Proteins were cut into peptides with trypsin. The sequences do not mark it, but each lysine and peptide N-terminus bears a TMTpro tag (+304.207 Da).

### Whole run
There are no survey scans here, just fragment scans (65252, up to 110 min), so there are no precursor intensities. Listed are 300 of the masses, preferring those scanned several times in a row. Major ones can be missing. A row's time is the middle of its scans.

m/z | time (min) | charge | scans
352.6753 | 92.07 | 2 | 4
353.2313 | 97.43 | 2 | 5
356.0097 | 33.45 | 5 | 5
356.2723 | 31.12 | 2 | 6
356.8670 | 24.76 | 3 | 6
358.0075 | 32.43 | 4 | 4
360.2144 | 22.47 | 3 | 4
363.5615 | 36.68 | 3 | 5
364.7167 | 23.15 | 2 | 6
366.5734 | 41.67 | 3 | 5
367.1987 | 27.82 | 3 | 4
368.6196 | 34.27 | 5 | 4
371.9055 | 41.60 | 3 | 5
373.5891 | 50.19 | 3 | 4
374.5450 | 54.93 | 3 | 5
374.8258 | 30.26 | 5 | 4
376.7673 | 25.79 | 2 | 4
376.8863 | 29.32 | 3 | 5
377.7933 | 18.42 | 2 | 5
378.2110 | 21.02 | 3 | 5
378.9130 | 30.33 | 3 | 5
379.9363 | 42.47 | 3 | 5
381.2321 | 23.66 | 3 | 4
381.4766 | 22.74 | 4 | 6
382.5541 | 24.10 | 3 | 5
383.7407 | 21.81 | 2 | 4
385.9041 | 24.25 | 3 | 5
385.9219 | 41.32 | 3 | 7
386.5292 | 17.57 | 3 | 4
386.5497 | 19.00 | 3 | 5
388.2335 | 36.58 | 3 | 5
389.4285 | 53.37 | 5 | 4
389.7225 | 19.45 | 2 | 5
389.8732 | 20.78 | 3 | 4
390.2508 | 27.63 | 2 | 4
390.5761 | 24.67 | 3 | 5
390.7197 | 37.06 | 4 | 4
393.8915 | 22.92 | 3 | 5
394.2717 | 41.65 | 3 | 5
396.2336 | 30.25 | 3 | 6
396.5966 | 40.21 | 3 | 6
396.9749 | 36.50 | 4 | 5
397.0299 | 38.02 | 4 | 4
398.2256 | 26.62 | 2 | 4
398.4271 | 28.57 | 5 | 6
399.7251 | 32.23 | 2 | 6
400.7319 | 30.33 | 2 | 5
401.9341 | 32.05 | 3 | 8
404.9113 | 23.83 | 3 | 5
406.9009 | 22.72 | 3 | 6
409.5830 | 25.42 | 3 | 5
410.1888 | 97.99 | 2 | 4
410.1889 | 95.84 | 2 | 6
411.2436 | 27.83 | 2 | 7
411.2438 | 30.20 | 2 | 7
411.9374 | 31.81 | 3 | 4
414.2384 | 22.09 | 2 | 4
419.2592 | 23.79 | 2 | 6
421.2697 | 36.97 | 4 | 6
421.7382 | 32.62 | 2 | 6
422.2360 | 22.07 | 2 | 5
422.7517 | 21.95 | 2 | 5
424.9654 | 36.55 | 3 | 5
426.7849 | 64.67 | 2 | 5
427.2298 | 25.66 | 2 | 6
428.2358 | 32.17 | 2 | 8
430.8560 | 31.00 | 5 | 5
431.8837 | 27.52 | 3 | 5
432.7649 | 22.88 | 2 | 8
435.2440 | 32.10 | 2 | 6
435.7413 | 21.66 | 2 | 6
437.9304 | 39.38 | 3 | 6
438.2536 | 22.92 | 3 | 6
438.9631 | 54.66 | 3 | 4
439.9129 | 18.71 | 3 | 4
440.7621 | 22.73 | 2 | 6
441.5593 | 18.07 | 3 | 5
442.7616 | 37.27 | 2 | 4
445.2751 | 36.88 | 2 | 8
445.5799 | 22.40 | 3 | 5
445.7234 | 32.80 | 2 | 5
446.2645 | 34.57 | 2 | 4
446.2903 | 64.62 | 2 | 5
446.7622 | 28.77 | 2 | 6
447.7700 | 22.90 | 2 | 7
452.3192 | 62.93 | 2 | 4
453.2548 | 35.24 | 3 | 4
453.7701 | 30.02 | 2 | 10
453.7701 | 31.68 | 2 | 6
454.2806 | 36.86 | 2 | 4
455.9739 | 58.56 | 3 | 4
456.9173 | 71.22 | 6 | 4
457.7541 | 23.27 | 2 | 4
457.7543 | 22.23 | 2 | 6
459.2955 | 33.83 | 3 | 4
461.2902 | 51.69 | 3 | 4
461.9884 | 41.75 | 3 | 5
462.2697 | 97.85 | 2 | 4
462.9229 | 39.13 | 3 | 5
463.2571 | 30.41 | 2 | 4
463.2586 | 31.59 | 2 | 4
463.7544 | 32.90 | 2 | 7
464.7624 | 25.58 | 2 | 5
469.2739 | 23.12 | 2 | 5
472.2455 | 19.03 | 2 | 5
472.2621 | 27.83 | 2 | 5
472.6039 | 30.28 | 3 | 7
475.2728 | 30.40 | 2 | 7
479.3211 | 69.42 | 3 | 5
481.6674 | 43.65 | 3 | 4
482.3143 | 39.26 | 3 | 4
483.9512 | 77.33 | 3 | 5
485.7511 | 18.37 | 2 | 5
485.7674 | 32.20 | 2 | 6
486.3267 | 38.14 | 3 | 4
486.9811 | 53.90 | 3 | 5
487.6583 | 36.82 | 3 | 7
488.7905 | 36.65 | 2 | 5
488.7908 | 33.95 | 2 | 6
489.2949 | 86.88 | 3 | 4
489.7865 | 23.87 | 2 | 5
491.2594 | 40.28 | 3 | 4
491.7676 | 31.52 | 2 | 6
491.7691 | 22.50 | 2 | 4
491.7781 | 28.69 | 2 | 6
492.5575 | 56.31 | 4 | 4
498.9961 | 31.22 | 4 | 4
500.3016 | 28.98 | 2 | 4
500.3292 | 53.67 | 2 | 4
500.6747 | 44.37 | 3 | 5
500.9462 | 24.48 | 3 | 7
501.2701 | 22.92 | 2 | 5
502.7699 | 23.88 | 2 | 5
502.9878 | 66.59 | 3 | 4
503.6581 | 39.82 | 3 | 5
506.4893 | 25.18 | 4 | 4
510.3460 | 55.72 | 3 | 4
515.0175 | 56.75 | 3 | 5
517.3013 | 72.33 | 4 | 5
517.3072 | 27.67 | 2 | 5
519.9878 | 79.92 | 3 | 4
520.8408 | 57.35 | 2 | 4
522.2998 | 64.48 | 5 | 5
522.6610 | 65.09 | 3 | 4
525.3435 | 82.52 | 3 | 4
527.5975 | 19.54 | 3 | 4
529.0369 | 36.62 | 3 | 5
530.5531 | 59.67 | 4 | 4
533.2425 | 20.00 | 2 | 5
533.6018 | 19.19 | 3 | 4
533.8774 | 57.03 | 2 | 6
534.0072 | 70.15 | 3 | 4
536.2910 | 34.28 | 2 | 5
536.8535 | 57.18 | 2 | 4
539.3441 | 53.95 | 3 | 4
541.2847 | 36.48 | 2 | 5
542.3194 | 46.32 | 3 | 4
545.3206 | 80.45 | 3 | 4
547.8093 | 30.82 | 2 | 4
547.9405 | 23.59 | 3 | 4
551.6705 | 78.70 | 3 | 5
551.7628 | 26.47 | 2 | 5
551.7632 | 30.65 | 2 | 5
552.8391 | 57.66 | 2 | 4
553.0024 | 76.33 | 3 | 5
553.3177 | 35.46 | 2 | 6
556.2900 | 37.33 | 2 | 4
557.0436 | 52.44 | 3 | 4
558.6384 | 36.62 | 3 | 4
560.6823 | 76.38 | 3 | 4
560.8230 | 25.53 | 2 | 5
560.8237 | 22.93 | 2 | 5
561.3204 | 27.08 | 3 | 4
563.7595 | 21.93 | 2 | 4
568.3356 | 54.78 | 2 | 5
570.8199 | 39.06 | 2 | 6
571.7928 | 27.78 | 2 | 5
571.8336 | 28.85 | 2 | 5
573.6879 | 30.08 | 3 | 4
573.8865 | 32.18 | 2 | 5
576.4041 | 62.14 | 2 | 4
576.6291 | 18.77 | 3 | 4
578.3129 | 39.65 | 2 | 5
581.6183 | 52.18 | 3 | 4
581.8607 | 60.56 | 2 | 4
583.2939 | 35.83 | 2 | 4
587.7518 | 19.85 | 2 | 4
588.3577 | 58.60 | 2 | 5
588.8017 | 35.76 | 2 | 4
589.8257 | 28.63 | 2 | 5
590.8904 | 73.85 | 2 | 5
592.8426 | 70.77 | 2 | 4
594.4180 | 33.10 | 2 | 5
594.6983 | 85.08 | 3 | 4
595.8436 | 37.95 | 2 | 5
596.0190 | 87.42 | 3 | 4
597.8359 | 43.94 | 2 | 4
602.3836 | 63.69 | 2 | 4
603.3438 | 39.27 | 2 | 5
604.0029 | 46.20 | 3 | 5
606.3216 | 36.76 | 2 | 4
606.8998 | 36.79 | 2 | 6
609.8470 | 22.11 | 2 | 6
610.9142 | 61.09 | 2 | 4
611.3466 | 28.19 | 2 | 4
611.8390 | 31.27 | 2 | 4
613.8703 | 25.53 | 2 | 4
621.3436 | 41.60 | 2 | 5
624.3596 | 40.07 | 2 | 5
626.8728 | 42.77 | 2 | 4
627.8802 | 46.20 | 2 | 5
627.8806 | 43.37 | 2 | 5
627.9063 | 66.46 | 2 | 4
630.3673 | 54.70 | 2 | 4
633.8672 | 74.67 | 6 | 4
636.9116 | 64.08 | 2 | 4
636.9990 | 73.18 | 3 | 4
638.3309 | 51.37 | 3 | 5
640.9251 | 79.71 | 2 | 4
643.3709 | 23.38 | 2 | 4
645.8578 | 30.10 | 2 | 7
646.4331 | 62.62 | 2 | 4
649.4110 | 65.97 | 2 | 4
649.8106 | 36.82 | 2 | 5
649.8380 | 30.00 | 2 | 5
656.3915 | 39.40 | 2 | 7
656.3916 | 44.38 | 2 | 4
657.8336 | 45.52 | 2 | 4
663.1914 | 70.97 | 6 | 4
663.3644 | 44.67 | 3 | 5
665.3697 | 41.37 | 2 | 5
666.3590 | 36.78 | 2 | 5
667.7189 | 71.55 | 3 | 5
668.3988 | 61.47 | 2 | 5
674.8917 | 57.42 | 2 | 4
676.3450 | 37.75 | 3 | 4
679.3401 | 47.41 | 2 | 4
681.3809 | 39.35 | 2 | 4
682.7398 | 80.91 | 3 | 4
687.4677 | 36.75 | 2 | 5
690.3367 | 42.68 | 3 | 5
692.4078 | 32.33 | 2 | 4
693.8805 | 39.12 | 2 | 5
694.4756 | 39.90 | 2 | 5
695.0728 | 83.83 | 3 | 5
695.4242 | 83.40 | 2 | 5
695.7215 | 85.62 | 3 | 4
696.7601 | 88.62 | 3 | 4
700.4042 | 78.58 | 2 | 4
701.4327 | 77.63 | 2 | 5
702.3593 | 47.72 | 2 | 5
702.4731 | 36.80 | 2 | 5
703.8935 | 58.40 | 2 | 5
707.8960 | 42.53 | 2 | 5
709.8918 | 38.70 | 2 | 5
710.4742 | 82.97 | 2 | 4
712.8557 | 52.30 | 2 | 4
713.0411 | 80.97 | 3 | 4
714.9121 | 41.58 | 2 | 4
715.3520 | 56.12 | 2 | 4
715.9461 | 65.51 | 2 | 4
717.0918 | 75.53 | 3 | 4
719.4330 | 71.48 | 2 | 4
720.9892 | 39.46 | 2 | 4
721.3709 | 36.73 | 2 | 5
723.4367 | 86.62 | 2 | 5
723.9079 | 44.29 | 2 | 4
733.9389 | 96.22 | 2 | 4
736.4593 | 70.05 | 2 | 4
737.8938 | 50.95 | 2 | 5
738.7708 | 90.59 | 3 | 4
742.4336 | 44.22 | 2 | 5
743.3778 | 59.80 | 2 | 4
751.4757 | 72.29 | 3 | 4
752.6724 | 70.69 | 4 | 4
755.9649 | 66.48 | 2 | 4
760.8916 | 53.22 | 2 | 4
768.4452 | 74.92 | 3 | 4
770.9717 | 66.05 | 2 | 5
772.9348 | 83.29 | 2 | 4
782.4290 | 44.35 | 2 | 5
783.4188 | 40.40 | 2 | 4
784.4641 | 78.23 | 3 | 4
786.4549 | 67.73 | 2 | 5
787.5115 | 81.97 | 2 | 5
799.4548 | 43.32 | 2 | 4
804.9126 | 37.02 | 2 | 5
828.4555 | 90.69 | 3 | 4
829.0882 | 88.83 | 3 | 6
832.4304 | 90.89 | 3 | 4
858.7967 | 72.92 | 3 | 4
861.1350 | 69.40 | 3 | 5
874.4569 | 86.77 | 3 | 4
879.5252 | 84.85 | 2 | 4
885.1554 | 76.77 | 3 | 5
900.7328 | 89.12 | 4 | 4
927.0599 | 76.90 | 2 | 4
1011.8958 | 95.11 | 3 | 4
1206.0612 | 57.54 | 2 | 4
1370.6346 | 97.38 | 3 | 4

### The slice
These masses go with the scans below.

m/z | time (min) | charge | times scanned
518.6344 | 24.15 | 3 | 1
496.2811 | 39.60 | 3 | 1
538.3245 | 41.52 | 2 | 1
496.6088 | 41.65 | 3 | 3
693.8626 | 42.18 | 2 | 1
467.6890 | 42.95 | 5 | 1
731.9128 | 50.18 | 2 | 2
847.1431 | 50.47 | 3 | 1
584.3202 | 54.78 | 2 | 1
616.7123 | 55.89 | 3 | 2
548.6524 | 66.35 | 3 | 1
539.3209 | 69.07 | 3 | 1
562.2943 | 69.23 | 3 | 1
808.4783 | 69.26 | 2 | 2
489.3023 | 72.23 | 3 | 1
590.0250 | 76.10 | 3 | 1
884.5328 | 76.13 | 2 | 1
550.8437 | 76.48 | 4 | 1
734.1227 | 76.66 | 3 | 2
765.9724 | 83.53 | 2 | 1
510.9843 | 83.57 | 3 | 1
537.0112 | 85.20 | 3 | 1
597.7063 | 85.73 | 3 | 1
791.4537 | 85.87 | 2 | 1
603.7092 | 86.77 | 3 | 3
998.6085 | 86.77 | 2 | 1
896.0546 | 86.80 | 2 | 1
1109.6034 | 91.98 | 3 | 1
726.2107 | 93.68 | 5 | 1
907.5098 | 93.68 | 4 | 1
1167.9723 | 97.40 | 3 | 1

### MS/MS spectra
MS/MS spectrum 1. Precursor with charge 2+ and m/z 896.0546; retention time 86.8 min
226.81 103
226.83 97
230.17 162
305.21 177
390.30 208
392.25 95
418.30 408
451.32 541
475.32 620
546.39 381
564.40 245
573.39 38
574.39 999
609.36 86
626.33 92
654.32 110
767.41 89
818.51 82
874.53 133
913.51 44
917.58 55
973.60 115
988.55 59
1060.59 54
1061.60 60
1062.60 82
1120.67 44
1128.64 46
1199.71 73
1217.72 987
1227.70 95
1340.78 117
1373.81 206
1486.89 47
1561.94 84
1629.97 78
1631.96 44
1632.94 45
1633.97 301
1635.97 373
Labelled peaks: 451.32: y1 +K; 564.40: y2 +I; 874.53: y6; 973.60: y7 +V; 1120.67: y8 +F; 1217.72: y9 +P; 609.36: y9^2; 1373.81: y11 +GV; 418.30: b1 +I; 475.32: b2 +G; 574.39: b3 +V; 818.51: b5 +PF; 917.58: b6 +V; 1128.64: b9 +D(-h2o)GG; 1227.70: b10 +V; 1340.78: b11 +I; 1199.71: y9-H2O; 390.30: a1; 546.39: a3; 305.21: cleaved tag
Rank 1: IGVPFVD(-h2o)GGVIK
Confidence: 0.85

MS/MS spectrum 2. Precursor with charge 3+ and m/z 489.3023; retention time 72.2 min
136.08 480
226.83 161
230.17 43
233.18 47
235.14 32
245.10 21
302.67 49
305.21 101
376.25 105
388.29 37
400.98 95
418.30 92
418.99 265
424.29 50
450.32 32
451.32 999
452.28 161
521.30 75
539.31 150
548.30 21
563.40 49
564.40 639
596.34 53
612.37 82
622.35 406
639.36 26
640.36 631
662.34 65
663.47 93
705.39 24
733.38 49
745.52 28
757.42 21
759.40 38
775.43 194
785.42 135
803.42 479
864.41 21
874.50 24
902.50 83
Labelled peaks: 451.32: y1 +K; 564.40: y2 +I; 663.47: y3 +V; 452.28: b1 +F; 539.31: b2 +S; 640.36: b3 +T; 803.42: b4 +Y; 902.50: b5 +V; 521.30: b2-H2O; 622.35: b3-H2O; 785.42: b4-H2O; 424.29: a1; 612.37: a3; 775.43: a4; 874.50: a5; 136.08: Y immonium; 305.21: cleaved tag
Rank 1: FSTYVIK
Confidence: 0.99

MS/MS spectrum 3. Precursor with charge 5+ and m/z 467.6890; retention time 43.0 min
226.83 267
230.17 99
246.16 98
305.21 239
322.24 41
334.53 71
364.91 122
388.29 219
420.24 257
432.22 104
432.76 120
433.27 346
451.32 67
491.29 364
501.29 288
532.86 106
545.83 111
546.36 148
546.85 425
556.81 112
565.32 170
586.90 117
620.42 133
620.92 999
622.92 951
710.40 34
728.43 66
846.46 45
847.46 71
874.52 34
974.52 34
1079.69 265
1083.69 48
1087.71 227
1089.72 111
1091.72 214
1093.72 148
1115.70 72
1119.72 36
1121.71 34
Labelled peaks: 246.16: y2 +AR; 432.22: y4 +GE; 432.76: y5^2 +K; 501.29: y6^2 +H; 334.53: y6^3; 565.32: y7^2 +Q; 433.27: b1 +Q; 546.36: b2 +L; 546.85: b4^2 +NK; 556.81: y7-NH3^2; 305.21: cleaved tag
Rank 1: QLNKLQHKGEAR
Confidence: 0.99

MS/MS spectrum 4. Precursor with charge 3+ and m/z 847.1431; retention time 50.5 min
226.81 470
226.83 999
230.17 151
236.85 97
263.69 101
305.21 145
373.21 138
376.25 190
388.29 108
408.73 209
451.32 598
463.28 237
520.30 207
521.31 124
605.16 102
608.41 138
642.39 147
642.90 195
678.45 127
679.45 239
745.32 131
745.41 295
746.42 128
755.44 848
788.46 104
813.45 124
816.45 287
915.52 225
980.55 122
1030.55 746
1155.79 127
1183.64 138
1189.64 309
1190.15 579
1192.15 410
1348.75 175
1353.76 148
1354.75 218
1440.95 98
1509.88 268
Labelled peaks: 451.32: y1 +K; 642.39: y6^2; 1509.88: y8 +PE; 755.44: y8^2; 376.25: b1 +A; 463.28: b2 +S; 520.30: b3 +G; 745.41: b5 +PQ; 816.45: b6 +A; 915.52: b7 +V; 1030.55: b8 +D; 788.46: a6; 305.21: cleaved tag; 642.90: y6^2 isotope
Rank 1: ASGPQAVDPEAAEKEK
Confidence: 0.99

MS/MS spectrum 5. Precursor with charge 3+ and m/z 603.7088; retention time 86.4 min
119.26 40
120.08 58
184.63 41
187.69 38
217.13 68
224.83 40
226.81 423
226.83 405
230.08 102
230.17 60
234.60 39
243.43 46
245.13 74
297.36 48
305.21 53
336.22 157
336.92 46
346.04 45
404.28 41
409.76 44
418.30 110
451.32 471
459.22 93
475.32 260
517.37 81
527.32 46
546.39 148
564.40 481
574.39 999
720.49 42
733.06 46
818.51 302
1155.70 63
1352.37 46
Compared with scan 1, the neutral mass is about 18.01 Da heavier. The peaks in common include scan 1's b1, b2, b3, b5, y1 and y2.
Labelled peaks: 451.32: y1 +K; 564.40: y2 +I; 720.49: y4 +GV; 418.30: b1 +I; 475.32: b2 +G; 574.39: b3 +V; 818.51: b5 +PF; 546.39: a3; 217.13: int(PF-CO); 230.08: int(DGG); 245.13: int(PF); 459.22: int(PFVD); 120.08: F immonium; 305.21: cleaved tag
Rank 1: IGVPFVDGGVIK
Confidence: 0.99

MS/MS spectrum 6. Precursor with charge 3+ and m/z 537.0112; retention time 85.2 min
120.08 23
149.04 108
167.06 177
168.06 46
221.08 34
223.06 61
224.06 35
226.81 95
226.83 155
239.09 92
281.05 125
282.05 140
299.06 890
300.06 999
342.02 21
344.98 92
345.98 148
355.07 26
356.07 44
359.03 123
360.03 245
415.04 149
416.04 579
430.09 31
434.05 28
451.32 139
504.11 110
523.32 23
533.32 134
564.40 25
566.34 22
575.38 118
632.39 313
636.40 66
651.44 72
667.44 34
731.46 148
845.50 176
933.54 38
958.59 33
Labelled peaks: 451.32: y1 +K; 651.44: y3 +IS; 533.32: b2 +LD; 632.39: b3 +V; 731.46: b4 +V; 845.50: b5 +N; 958.59: b6 +L
Rank 1: LDVVNLISK
Confidence: 0.98

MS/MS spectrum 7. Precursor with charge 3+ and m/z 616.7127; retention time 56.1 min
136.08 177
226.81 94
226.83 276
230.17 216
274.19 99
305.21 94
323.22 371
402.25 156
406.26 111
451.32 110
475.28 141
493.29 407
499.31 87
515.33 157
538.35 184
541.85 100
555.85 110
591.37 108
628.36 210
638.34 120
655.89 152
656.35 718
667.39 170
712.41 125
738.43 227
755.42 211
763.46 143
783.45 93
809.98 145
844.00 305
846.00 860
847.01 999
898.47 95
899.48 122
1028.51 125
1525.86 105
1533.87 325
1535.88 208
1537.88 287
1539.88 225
Labelled peaks: -
Rank 1: no reliable match

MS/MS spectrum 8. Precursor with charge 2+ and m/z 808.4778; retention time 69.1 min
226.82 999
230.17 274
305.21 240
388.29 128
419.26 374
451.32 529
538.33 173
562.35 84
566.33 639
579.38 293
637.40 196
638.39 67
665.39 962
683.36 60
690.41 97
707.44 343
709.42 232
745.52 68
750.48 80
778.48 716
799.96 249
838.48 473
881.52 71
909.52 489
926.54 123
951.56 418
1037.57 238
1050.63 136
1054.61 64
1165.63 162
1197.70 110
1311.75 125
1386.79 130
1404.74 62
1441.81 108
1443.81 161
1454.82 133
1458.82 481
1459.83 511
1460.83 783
Labelled peaks: 451.32: y1 +K; 579.38: y2 +Q; 707.44: y3 +Q; 838.48: y4 +M; 951.56: y5 +L; 1050.63: y6 +V; 1197.70: y7 +F; 419.26: b1 +N; 566.33: b2 +F; 665.39: b3 +V; 778.48: b4 +L; 909.52: b5 +M; 1037.57: b6 +Q; 1165.63: b7 +Q; 562.35: y2-NH3; 690.41: y3-NH3; 538.33: a2; 637.40: a3; 750.48: a4; 881.52: a5; 799.96: prec-NH3^2; 305.21: cleaved tag
Rank 1: NFVLMQQK
Confidence: 0.99

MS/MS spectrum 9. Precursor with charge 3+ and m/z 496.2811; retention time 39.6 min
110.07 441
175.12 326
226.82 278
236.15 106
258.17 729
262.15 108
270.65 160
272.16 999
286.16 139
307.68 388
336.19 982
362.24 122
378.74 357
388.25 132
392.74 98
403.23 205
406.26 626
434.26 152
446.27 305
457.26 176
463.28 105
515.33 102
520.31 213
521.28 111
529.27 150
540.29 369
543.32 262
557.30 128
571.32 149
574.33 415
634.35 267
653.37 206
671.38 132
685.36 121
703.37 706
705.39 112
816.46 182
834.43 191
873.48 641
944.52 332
Labelled peaks: 175.12: y1 +R; 262.15: y2 +S; 446.27: y4 +AI; 574.33: y5 +Q; 703.37: y6 +E; 816.46: y7 +I; 873.48: y8 +G; 944.52: y9 +A; 406.26: b1 +T; 543.32: b2 +H; 272.16: b2^2; 307.68: b3^2 +A; 671.38: b4 +G; 336.19: b4^2; 392.74: b5^2 +I; 457.26: b6^2 +E; 521.28: b7^2 +Q; 557.30: y5-NH3; 685.36: y6-H2O; 653.37: b4-H2O; 515.33: a2; 110.07: H immonium
Rank 1: THAGIEQAISR
Confidence: 0.99

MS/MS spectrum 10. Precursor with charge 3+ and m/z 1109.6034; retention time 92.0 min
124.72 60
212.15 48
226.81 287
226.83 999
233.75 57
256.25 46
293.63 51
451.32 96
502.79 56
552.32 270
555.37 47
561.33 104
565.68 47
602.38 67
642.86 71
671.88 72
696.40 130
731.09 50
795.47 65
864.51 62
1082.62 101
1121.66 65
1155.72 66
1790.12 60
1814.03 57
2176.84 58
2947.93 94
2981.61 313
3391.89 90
Labelled peaks: 451.32: y1 +K; 696.40: y3 +NM; 795.47: y4 +V; 1082.62: y7 +SSL; 602.38: b3 +SPI; 864.51: b5 +YV; 1121.66: b8 +GTV
Rank 1: SPIYVGTVYGITTVSDSSISSLVNMK
Confidence: 0.90

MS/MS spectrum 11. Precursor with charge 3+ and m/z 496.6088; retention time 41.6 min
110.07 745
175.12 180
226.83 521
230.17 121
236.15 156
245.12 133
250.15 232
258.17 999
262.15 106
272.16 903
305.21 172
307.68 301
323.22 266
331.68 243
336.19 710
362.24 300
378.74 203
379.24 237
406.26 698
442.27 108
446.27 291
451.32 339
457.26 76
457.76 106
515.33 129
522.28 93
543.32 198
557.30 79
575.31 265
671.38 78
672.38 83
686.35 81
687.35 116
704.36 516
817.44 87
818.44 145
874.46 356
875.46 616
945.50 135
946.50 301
Relative to scan 9, this peptide measures about 0.98 Da heavier. Recurring here: that scan's b2^2, b3^2, b4, b4^2, b6^2, y1, y2 and y4. Shifted by that mass: that scan's y5 to 575.31, y6 to 704.36, y7 to 817.44, y8 to 874.46, y9 to 945.50.
Labelled peaks: 175.12: y1 +R; 262.15: y2 +S; 446.27: y4 +AI; 575.31: y5 +Q(deam); 704.36: y6 +E; 817.44: y7 +I; 874.46: y8 +G; 945.50: y9 +A; 406.26: b1 +T; 543.32: b2 +H; 272.16: b2^2; 307.68: b3^2 +A; 671.38: b4 +G; 336.19: b4^2; 457.26: b6^2 +IE; 245.12: y2-NH3; 686.35: y6-H2O; 515.33: a2; 110.07: H immonium; 305.21: cleaved tag
Rank 1: THAGIEQ(deam)AISR
Confidence: 0.99

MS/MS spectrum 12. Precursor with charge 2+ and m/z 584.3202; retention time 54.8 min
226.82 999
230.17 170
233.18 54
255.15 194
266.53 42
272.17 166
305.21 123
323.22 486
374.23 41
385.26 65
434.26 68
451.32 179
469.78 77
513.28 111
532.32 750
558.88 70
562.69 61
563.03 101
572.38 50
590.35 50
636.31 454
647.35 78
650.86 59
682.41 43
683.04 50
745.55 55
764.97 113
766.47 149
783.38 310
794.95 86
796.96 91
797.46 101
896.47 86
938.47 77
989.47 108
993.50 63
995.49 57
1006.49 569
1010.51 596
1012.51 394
Labelled peaks: 272.17: y2 +PR; 385.26: y3 +I; 532.32: y4 +F; 647.35: y5 +D; 636.31: b3 +SED; 783.38: b4 +F; 896.47: b5 +I; 255.15: y2-NH3; 305.21: cleaved tag
Rank 1: SEDFIPR
Confidence: 0.99

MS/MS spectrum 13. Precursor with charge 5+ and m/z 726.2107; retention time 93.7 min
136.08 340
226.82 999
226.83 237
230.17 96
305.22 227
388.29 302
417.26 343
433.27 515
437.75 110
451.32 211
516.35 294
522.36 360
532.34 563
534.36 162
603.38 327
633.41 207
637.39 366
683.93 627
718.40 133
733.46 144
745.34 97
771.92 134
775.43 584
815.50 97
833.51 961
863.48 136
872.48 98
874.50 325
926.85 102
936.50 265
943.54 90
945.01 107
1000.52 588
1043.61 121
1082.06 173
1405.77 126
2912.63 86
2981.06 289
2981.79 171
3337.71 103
Labelled peaks: 451.32: y1 +K; 522.36: y2 +A; 637.39: y3 +D; 833.51: y5 +PV; 417.26: y5^2; 633.41: y6^2 +K; 683.93: y7^2 +T; 733.46: y8^2 +V; 943.54: y11^2 +EQY; 1043.61: y13^2 +TV; 433.27: b1 +Q; 532.34: b2 +V; 603.38: b3 +A; 815.50: y5-H2O; 516.35: int(TK-H2O); 534.36: int(TK); 136.08: Y immonium; 305.22: cleaved tag
Rank 1: QVANGVVDAFVHTVEQYVTKPVDAK
Confidence: 0.99

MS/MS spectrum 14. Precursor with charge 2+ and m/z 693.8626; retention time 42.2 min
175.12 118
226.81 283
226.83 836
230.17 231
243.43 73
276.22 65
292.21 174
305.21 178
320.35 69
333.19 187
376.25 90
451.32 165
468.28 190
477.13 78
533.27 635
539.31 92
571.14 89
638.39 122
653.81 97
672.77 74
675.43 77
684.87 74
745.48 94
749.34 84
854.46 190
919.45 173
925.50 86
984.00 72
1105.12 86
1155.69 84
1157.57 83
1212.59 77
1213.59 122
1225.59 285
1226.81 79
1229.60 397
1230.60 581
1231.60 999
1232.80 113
Labelled peaks: 175.12: y1 +R; 333.19: y3 +SA; 533.27: y5 +AE; 749.34: y7 +TD; 919.45: y9 +AV; 468.28: b1 +Y; 539.31: b2 +A; 638.39: b3 +V; 854.46: b5 +TD; 925.50: b6 +A; 1212.59: b9 +ESA; 684.87: prec-H2O^2; 305.21: cleaved tag
Rank 1: YAVTDAESAR
Confidence: 0.99

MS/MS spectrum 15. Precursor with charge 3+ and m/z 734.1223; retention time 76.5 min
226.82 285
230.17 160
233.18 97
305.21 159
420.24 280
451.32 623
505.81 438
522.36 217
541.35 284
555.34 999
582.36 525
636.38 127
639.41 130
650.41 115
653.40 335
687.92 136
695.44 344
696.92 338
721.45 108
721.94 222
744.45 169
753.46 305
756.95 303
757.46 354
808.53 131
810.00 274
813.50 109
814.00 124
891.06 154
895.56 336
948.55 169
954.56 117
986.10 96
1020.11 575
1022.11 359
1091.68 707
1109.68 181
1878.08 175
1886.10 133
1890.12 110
Labelled peaks: 451.32: y1 +K; 582.36: y2 +M; 695.44: y3 +I; 808.53: y4 +L; 895.56: y5 +S; 1091.68: y7 +PV; 891.06: y11^2; 420.24: b1 +D; 505.81: b4^2 +GTK; 1109.68: b5 +V; 555.34: b5^2; 653.40: b7^2 +PV; 696.92: b8^2 +S; 753.46: b9^2 +L; 810.00: b10^2 +I; 687.92: b8-H2O^2; 744.45: b9-H2O^2; 305.21: cleaved tag
Rank 1: DGTKVPVSLIMK
Confidence: 0.99

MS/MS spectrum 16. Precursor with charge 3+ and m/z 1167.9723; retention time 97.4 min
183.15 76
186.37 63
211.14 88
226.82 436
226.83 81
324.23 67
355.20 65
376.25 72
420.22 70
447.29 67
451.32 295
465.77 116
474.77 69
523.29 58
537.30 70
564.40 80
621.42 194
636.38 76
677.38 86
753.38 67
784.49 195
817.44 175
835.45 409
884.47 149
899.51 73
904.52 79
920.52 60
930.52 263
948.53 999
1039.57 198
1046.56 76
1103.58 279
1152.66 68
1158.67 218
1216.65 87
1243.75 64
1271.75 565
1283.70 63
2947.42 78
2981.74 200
Labelled peaks: 451.32: y1 +K; 564.40: y2 +L; 621.42: y3 +G; 784.49: y4 +Y; 899.51: y5 +D; 1046.56: y6 +M(ox); 1103.58: y7 +G; 1216.65: y8 +L; 376.25: b1 +A; 447.29: b2 +A; 677.38: b4 +TE; 835.45: b6 +GT; 948.53: b7 +I; 1158.67: b9 +PL; 1271.75: b10 +I; 1039.57: y7-CH4SO; 1152.66: y8-CH4SO; 1283.70: y9-CH4SO; 817.44: b6-H2O; 930.52: b7-H2O; 1243.75: a10; 183.15: int(IP-CO); 211.14: int(IP); 324.23: int(IPL); 355.20: int(PGIS)
Rank 1: AATEGTIPLIPGISTVSELMLGM(ox)DYGLK
Confidence: 0.99

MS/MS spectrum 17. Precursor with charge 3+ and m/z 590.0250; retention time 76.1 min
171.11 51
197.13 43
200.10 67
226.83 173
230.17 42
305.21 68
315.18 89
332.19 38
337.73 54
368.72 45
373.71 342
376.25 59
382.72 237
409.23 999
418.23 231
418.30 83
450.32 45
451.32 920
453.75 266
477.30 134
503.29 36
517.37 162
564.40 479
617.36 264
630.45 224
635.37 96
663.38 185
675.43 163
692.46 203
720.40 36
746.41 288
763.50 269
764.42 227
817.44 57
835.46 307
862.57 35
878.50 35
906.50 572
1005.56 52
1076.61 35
Labelled peaks: 451.32: y1 +K; 564.40: y2 +I; 692.46: y3 +Q; 763.50: y4 +A; 862.57: y5 +V; 376.25: b1 +A; 477.30: b2 +T; 663.38: b3 +W; 764.42: b4 +T; 835.46: b5 +A; 906.50: b6 +A; 1005.56: b7 +V; 1076.61: b8 +A; 675.43: y3-NH3; 746.41: b4-H2O; 817.44: b5-H2O; 878.50: a6; 171.11: int(AV); 200.10: int(AQ); 305.21: cleaved tag
Rank 1: ATWTAAVAQIK
Confidence: 0.99

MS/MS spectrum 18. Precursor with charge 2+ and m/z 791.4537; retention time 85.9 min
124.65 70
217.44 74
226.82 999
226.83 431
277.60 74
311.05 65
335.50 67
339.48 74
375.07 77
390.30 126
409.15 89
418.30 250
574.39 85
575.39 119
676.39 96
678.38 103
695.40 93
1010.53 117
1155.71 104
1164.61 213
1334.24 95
Labelled peaks: -
Rank 1: unidentified

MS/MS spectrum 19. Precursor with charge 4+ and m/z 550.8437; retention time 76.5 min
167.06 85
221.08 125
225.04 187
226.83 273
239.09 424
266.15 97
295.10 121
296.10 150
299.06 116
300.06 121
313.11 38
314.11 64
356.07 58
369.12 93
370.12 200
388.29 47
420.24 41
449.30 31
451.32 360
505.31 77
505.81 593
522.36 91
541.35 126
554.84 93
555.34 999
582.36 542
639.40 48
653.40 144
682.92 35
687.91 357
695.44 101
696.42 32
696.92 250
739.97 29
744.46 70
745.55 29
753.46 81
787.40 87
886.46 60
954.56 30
Same neutral mass as scan 15, in a different charge state and at about the same time. The peaks in common include scan 15's b4^2, b5^2, b7^2, b8^2, b9^2, y1, y2 and y3.
Labelled peaks: 451.32: y1 +K; 582.36: y2 +M; 695.44: y3 +I; 420.24: b1 +D; 505.81: b4^2 +GTK; 555.34: b5^2 +V; 653.40: b7^2 +PV; 696.92: b8^2 +S; 753.46: b9^2 +L; 687.91: b8-H2O^2; 744.46: b9-H2O^2
Rank 1: DGTKVPVSLIMK
Confidence: 0.99

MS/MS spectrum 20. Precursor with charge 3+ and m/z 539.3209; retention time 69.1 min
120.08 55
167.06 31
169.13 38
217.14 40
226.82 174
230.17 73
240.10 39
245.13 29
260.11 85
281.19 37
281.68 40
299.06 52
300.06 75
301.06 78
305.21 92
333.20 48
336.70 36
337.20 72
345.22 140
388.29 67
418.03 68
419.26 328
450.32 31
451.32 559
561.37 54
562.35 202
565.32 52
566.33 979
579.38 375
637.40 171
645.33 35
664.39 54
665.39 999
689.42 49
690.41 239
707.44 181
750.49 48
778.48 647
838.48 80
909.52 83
Same neutral mass as scan 8, at another charge and at about the same time. Recurring here: that scan's b2, b3, b4, b5, y1, y2, y3 and y4.
Labelled peaks: 451.32: y1 +K; 579.38: y2 +Q; 707.44: y3 +Q; 838.48: y4 +M; 419.26: b1 +N; 566.33: b2 +F; 665.39: b3 +V; 778.48: b4 +L; 909.52: b5 +M; 561.37: y2-H2O; 562.35: y2-NH3; 281.68: y2-NH3^2; 689.42: y3-H2O; 690.41: y3-NH3; 637.40: a3; 750.49: a4; 217.14: int(LM-CO); 245.13: int(LM); 260.11: int(MQ); 120.08: F immonium; 305.21: cleaved tag
Rank 1: NFVLMQQK
Confidence: 0.99

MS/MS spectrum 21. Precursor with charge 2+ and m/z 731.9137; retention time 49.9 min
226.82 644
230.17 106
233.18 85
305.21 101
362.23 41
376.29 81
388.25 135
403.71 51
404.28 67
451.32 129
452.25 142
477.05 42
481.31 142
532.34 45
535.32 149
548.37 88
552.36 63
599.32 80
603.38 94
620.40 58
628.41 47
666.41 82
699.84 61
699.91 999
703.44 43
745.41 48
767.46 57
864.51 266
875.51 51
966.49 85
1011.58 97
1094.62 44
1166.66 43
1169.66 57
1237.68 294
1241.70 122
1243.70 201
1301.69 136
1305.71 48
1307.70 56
Labelled peaks: 451.32: y1 +K; 552.36: y2 +T; 666.41: y3 +N; 767.46: y4 +T; 864.51: y5 +P; 1011.58: y6 +F; 452.25: b1 +M(ox); 599.32: b2 +F; 535.32: b2-CH4SO; 699.91: prec-CH4SO^2; 305.21: cleaved tag
Rank 1: M(ox)FPTNTK
Confidence: 0.99

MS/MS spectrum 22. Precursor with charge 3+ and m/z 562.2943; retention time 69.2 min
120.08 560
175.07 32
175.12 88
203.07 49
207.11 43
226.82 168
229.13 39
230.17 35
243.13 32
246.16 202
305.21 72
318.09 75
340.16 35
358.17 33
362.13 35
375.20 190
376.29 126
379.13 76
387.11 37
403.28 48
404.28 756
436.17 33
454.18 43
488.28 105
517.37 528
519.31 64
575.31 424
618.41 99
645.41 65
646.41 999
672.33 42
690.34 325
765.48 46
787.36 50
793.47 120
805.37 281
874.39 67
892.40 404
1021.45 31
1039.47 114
Labelled peaks: 175.12: y1 +R; 246.16: y2 +A; 375.20: y3 +E; 488.28: y4 +I; 575.31: y5 +S; 690.34: y6 +D; 805.37: y7 +D; 892.40: y8 +S; 1039.47: y9 +F; 404.28: b1 +V; 517.37: b2 +I; 646.41: b3 +E; 793.47: b4 +F; 229.13: y2-NH3; 358.17: y3-NH3; 672.33: y6-H2O; 787.36: y7-H2O; 874.39: y8-H2O; 1021.45: y9-H2O; 376.29: a1; 618.41: a3; 765.48: a4; 175.07: int(SD-CO); 203.07: int(SD); 243.13: int(IE); 318.09: int(SDD); 120.08: F immonium; 305.21: cleaved tag
Rank 1: VIEFSDDSIEAR
Confidence: 0.99

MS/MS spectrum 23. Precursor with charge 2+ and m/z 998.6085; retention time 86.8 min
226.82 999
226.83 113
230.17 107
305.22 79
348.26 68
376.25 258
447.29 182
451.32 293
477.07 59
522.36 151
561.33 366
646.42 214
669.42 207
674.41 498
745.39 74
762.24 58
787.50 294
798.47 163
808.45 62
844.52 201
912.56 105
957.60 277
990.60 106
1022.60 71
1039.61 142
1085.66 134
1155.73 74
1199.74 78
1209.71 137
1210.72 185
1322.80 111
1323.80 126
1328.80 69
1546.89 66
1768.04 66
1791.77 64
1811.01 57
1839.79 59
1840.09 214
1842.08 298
Labelled peaks: 451.32: y1 +K; 522.36: y2 +A; 669.42: y3 +F; 798.47: y4 +E; 1039.61: y6 +QI; 1209.71: y8 +GI; 1322.80: y9 +I; 376.25: b1 +A; 447.29: b2 +A; 561.33: b3 +N; 674.41: b4 +I; 787.50: b5 +I; 844.52: b6 +G; 957.60: b7 +I; 1085.66: b8 +Q; 348.26: a1; 646.42: a4; 305.22: cleaved tag; 1210.72: y8 isotope; 1323.80: y9 isotope
Rank 1: AANIIGIQIEFAK
Confidence: 0.99

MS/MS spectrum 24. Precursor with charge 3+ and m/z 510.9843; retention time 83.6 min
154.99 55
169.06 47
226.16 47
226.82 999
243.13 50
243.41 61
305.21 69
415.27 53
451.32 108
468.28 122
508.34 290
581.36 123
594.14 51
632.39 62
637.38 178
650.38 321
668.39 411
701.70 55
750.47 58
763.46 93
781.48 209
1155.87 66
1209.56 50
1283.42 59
Labelled peaks: 451.32: y1 +K; 226.16: y1^2; 508.34: y2 +G; 637.38: y3 +E; 750.47: y4 +L; 468.28: b1 +Y; 581.36: b2 +L; 668.39: b3 +S; 781.48: b4 +L; 650.38: b3-H2O; 763.46: b4-H2O; 243.13: int(LE); 305.21: cleaved tag
Rank 1: YLSLLEGK
Confidence: 0.99

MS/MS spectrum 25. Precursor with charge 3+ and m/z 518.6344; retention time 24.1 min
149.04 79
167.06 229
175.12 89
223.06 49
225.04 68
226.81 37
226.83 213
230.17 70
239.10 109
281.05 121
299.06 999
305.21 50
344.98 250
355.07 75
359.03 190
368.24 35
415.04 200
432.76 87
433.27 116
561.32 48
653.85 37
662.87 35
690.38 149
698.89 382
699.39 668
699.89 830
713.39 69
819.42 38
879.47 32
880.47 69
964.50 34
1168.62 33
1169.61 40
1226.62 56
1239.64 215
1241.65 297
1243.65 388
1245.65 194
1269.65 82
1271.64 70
Labelled peaks: 175.12: y1 +R; 368.24: y3^2 +QK; 432.76: y4^2 +E; 433.27: b1 +Q; 690.38: b3 +QE; 819.42: b4 +E; 305.21: cleaved tag
Rank 1: QQEEQKR
Confidence: 0.85

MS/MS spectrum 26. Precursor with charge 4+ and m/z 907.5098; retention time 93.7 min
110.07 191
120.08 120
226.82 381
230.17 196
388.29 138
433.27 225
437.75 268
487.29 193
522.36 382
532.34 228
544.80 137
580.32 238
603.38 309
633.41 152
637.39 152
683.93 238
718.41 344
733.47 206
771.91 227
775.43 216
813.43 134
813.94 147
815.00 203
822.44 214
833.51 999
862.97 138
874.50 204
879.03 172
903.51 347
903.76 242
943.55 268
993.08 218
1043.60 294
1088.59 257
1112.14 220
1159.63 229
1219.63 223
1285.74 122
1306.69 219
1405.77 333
The same neutral mass as scan 13, at another charge and at about the same time. Recurring here: that scan's y2, y3, y5, y6^2, y7^2, y8^2, y11^2 and y13^2.
Labelled peaks: 522.36: y2 +AK; 637.39: y3 +D; 833.51: y5 +PV; 633.41: y6^2 +K; 683.93: y7^2 +T; 733.47: y8^2 +V; 815.00: y9^2 +Y; 879.03: y10^2 +Q; 943.55: y11^2 +E; 993.08: y12^2 +V; 1043.60: y13^2 +T; 1112.14: y14^2 +H; 433.27: b1 +Q; 532.34: b2 +V; 603.38: b3 +A; 813.43: b13-NH3^2; 862.97: b14-NH3^2; 110.07: H immonium; 120.08: F immonium; 813.94: b13-NH3^2 isotope
Rank 1: QVANGVVDAFVHTVEQYVTKPVDAK
Confidence: 0.99

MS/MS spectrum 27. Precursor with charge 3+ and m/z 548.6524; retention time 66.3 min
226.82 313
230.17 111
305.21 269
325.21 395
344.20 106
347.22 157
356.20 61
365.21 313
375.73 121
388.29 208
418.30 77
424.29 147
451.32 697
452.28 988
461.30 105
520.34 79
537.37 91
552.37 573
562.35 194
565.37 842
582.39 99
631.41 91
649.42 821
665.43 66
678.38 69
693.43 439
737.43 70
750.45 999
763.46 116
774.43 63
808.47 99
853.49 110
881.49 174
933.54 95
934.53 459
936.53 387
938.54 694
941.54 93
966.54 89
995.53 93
Labelled peaks: 451.32: y1 +K; 552.37: y2 +T; 649.42: y3 +P; 325.21: y3^2; 763.46: y4 +N; 452.28: b1 +F; 565.37: b2 +I; 693.43: b3 +Q; 750.45: b4 +G; 881.49: b5 +M; 995.53: b6 +N; 631.41: y3-H2O; 424.29: a1; 537.37: a2; 665.43: a3; 853.49: a5; 305.21: cleaved tag
Rank 1: FIQGMNPTK
Confidence: 0.99

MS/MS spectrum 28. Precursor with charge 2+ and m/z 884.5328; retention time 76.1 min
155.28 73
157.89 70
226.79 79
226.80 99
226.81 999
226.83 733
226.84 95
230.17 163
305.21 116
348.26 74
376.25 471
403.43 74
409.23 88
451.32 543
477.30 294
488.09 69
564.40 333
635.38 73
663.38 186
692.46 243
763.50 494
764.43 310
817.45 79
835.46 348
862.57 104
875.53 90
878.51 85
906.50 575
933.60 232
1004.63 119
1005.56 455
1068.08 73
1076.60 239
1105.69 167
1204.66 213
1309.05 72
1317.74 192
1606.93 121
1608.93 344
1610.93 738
The same neutral mass as scan 17, in a different charge state and at about the same time. Recurring here: scan 17's b6, b7, b8, y1, y2, y3, y4 and y5.
Labelled peaks: 451.32: y1 +K; 564.40: y2 +I; 692.46: y3 +Q; 763.50: y4 +A; 862.57: y5 +V; 933.60: y6 +A; 1004.63: y7 +A; 1105.69: y8 +T; 376.25: b1 +A; 477.30: b2 +T; 663.38: b3 +W; 764.43: b4 +T; 835.46: b5 +A; 906.50: b6 +A; 1005.56: b7 +V; 1076.60: b8 +A; 1204.66: b9 +Q; 1317.74: b10 +I; 817.45: b5-H2O; 348.26: a1; 635.38: a3; 878.51: a6; 875.53: prec-H2O^2; 305.21: cleaved tag
Rank 1: ATWTAAVAQIK
Confidence: 0.99

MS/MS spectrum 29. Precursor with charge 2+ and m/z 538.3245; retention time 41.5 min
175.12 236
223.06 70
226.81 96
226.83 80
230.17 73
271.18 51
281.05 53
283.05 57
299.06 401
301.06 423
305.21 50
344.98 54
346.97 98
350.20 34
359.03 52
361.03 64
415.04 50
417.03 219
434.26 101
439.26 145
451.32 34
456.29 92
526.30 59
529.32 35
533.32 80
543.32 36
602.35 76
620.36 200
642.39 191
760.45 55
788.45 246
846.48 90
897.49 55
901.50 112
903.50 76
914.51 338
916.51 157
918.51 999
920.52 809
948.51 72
Labelled peaks: 175.12: y1 +R; 456.29: y4 +PAI; 543.32: y5 +S; 642.39: y6 +V; 434.26: b1 +E; 533.32: b2 +V; 620.36: b3 +S; 788.45: b5 +PA; 271.18: y2-NH3; 439.26: y4-NH3; 526.30: y5-NH3; 602.35: b3-H2O; 760.45: a5; 529.32: prec-H2O^2; 305.21: cleaved tag
Rank 1: EVSPAIR
Confidence: 0.98

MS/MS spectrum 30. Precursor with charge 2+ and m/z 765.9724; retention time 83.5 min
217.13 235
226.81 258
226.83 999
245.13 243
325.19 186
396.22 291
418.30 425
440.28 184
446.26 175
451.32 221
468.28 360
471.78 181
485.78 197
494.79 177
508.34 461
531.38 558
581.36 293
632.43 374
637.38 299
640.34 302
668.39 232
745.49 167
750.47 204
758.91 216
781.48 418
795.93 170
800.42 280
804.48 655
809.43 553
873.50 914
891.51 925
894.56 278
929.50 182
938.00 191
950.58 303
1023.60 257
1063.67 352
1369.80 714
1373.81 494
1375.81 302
Same neutral mass as scan 24, in a different charge state and at about the same time. Recurring here: that scan's b1, b2, b3, b4, y1, y2, y3 and y4.
Labelled peaks: 451.32: y1 +K; 508.34: y2 +G; 637.38: y3 +E; 750.47: y4 +L; 950.58: y6 +SL; 1063.67: y7 +L; 468.28: b1 +Y; 581.36: b2 +L; 668.39: b3 +S; 781.48: b4 +L; 894.56: b5 +L; 1023.60: b6 +E; 440.28: a1
Rank 1: YLSLLEGK
Confidence: 0.99

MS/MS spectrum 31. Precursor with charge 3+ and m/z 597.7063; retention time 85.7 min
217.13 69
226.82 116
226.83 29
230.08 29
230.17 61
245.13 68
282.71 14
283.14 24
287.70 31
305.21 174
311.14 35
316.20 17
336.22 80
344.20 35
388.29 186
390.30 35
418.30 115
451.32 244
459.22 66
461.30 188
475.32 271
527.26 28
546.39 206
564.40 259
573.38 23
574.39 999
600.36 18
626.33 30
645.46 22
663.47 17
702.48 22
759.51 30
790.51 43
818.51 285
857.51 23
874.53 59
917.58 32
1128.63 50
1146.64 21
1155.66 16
Labelled peaks: -
Rank 1: no reliable match

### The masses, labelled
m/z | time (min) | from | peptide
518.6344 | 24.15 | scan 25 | QQEEQKR
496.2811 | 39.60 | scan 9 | THAGIEQAISR
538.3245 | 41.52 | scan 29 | EVSPAIR
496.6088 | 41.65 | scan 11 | THAGIEQ(deam)AISR
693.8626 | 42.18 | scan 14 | YAVTDAESAR
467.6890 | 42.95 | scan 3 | QLNKLQHKGEAR
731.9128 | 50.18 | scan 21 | M(ox)FPTNTK
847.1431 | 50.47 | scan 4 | ASGPQAVDPEAAEKEK
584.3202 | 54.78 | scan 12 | SEDFIPR
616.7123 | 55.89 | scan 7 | unlabelled
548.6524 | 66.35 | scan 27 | FIQGMNPTK
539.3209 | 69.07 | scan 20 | NFVLMQQK
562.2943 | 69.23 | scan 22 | VIEFSDDSIEAR
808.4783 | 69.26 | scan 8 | NFVLMQQK
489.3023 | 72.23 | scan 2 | FSTYVIK
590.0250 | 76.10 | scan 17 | ATWTAAVAQIK
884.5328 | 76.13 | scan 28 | ATWTAAVAQIK
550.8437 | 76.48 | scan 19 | DGTKVPVSLIMK
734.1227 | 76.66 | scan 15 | DGTKVPVSLIMK
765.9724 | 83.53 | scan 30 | YLSLLEGK
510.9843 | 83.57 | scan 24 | YLSLLEGK
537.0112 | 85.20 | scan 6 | LDVVNLISK
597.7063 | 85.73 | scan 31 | unlabelled
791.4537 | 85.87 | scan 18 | unlabelled
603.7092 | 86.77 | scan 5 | IGVPFVDGGVIK
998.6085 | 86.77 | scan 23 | AANIIGIQIEFAK
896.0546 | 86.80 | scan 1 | IGVPFVD(-h2o)GGVIK
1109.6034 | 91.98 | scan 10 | SPIYVGTVYGITTVSDSSISSLVNMK
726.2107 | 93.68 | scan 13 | QVANGVVDAFVHTVEQYVTKPVDAK
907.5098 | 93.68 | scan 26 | QVANGVVDAFVHTVEQYVTKPVDAK
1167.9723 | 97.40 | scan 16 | AATEGTIPLIPGISTVSELMLGM(ox)DYGLK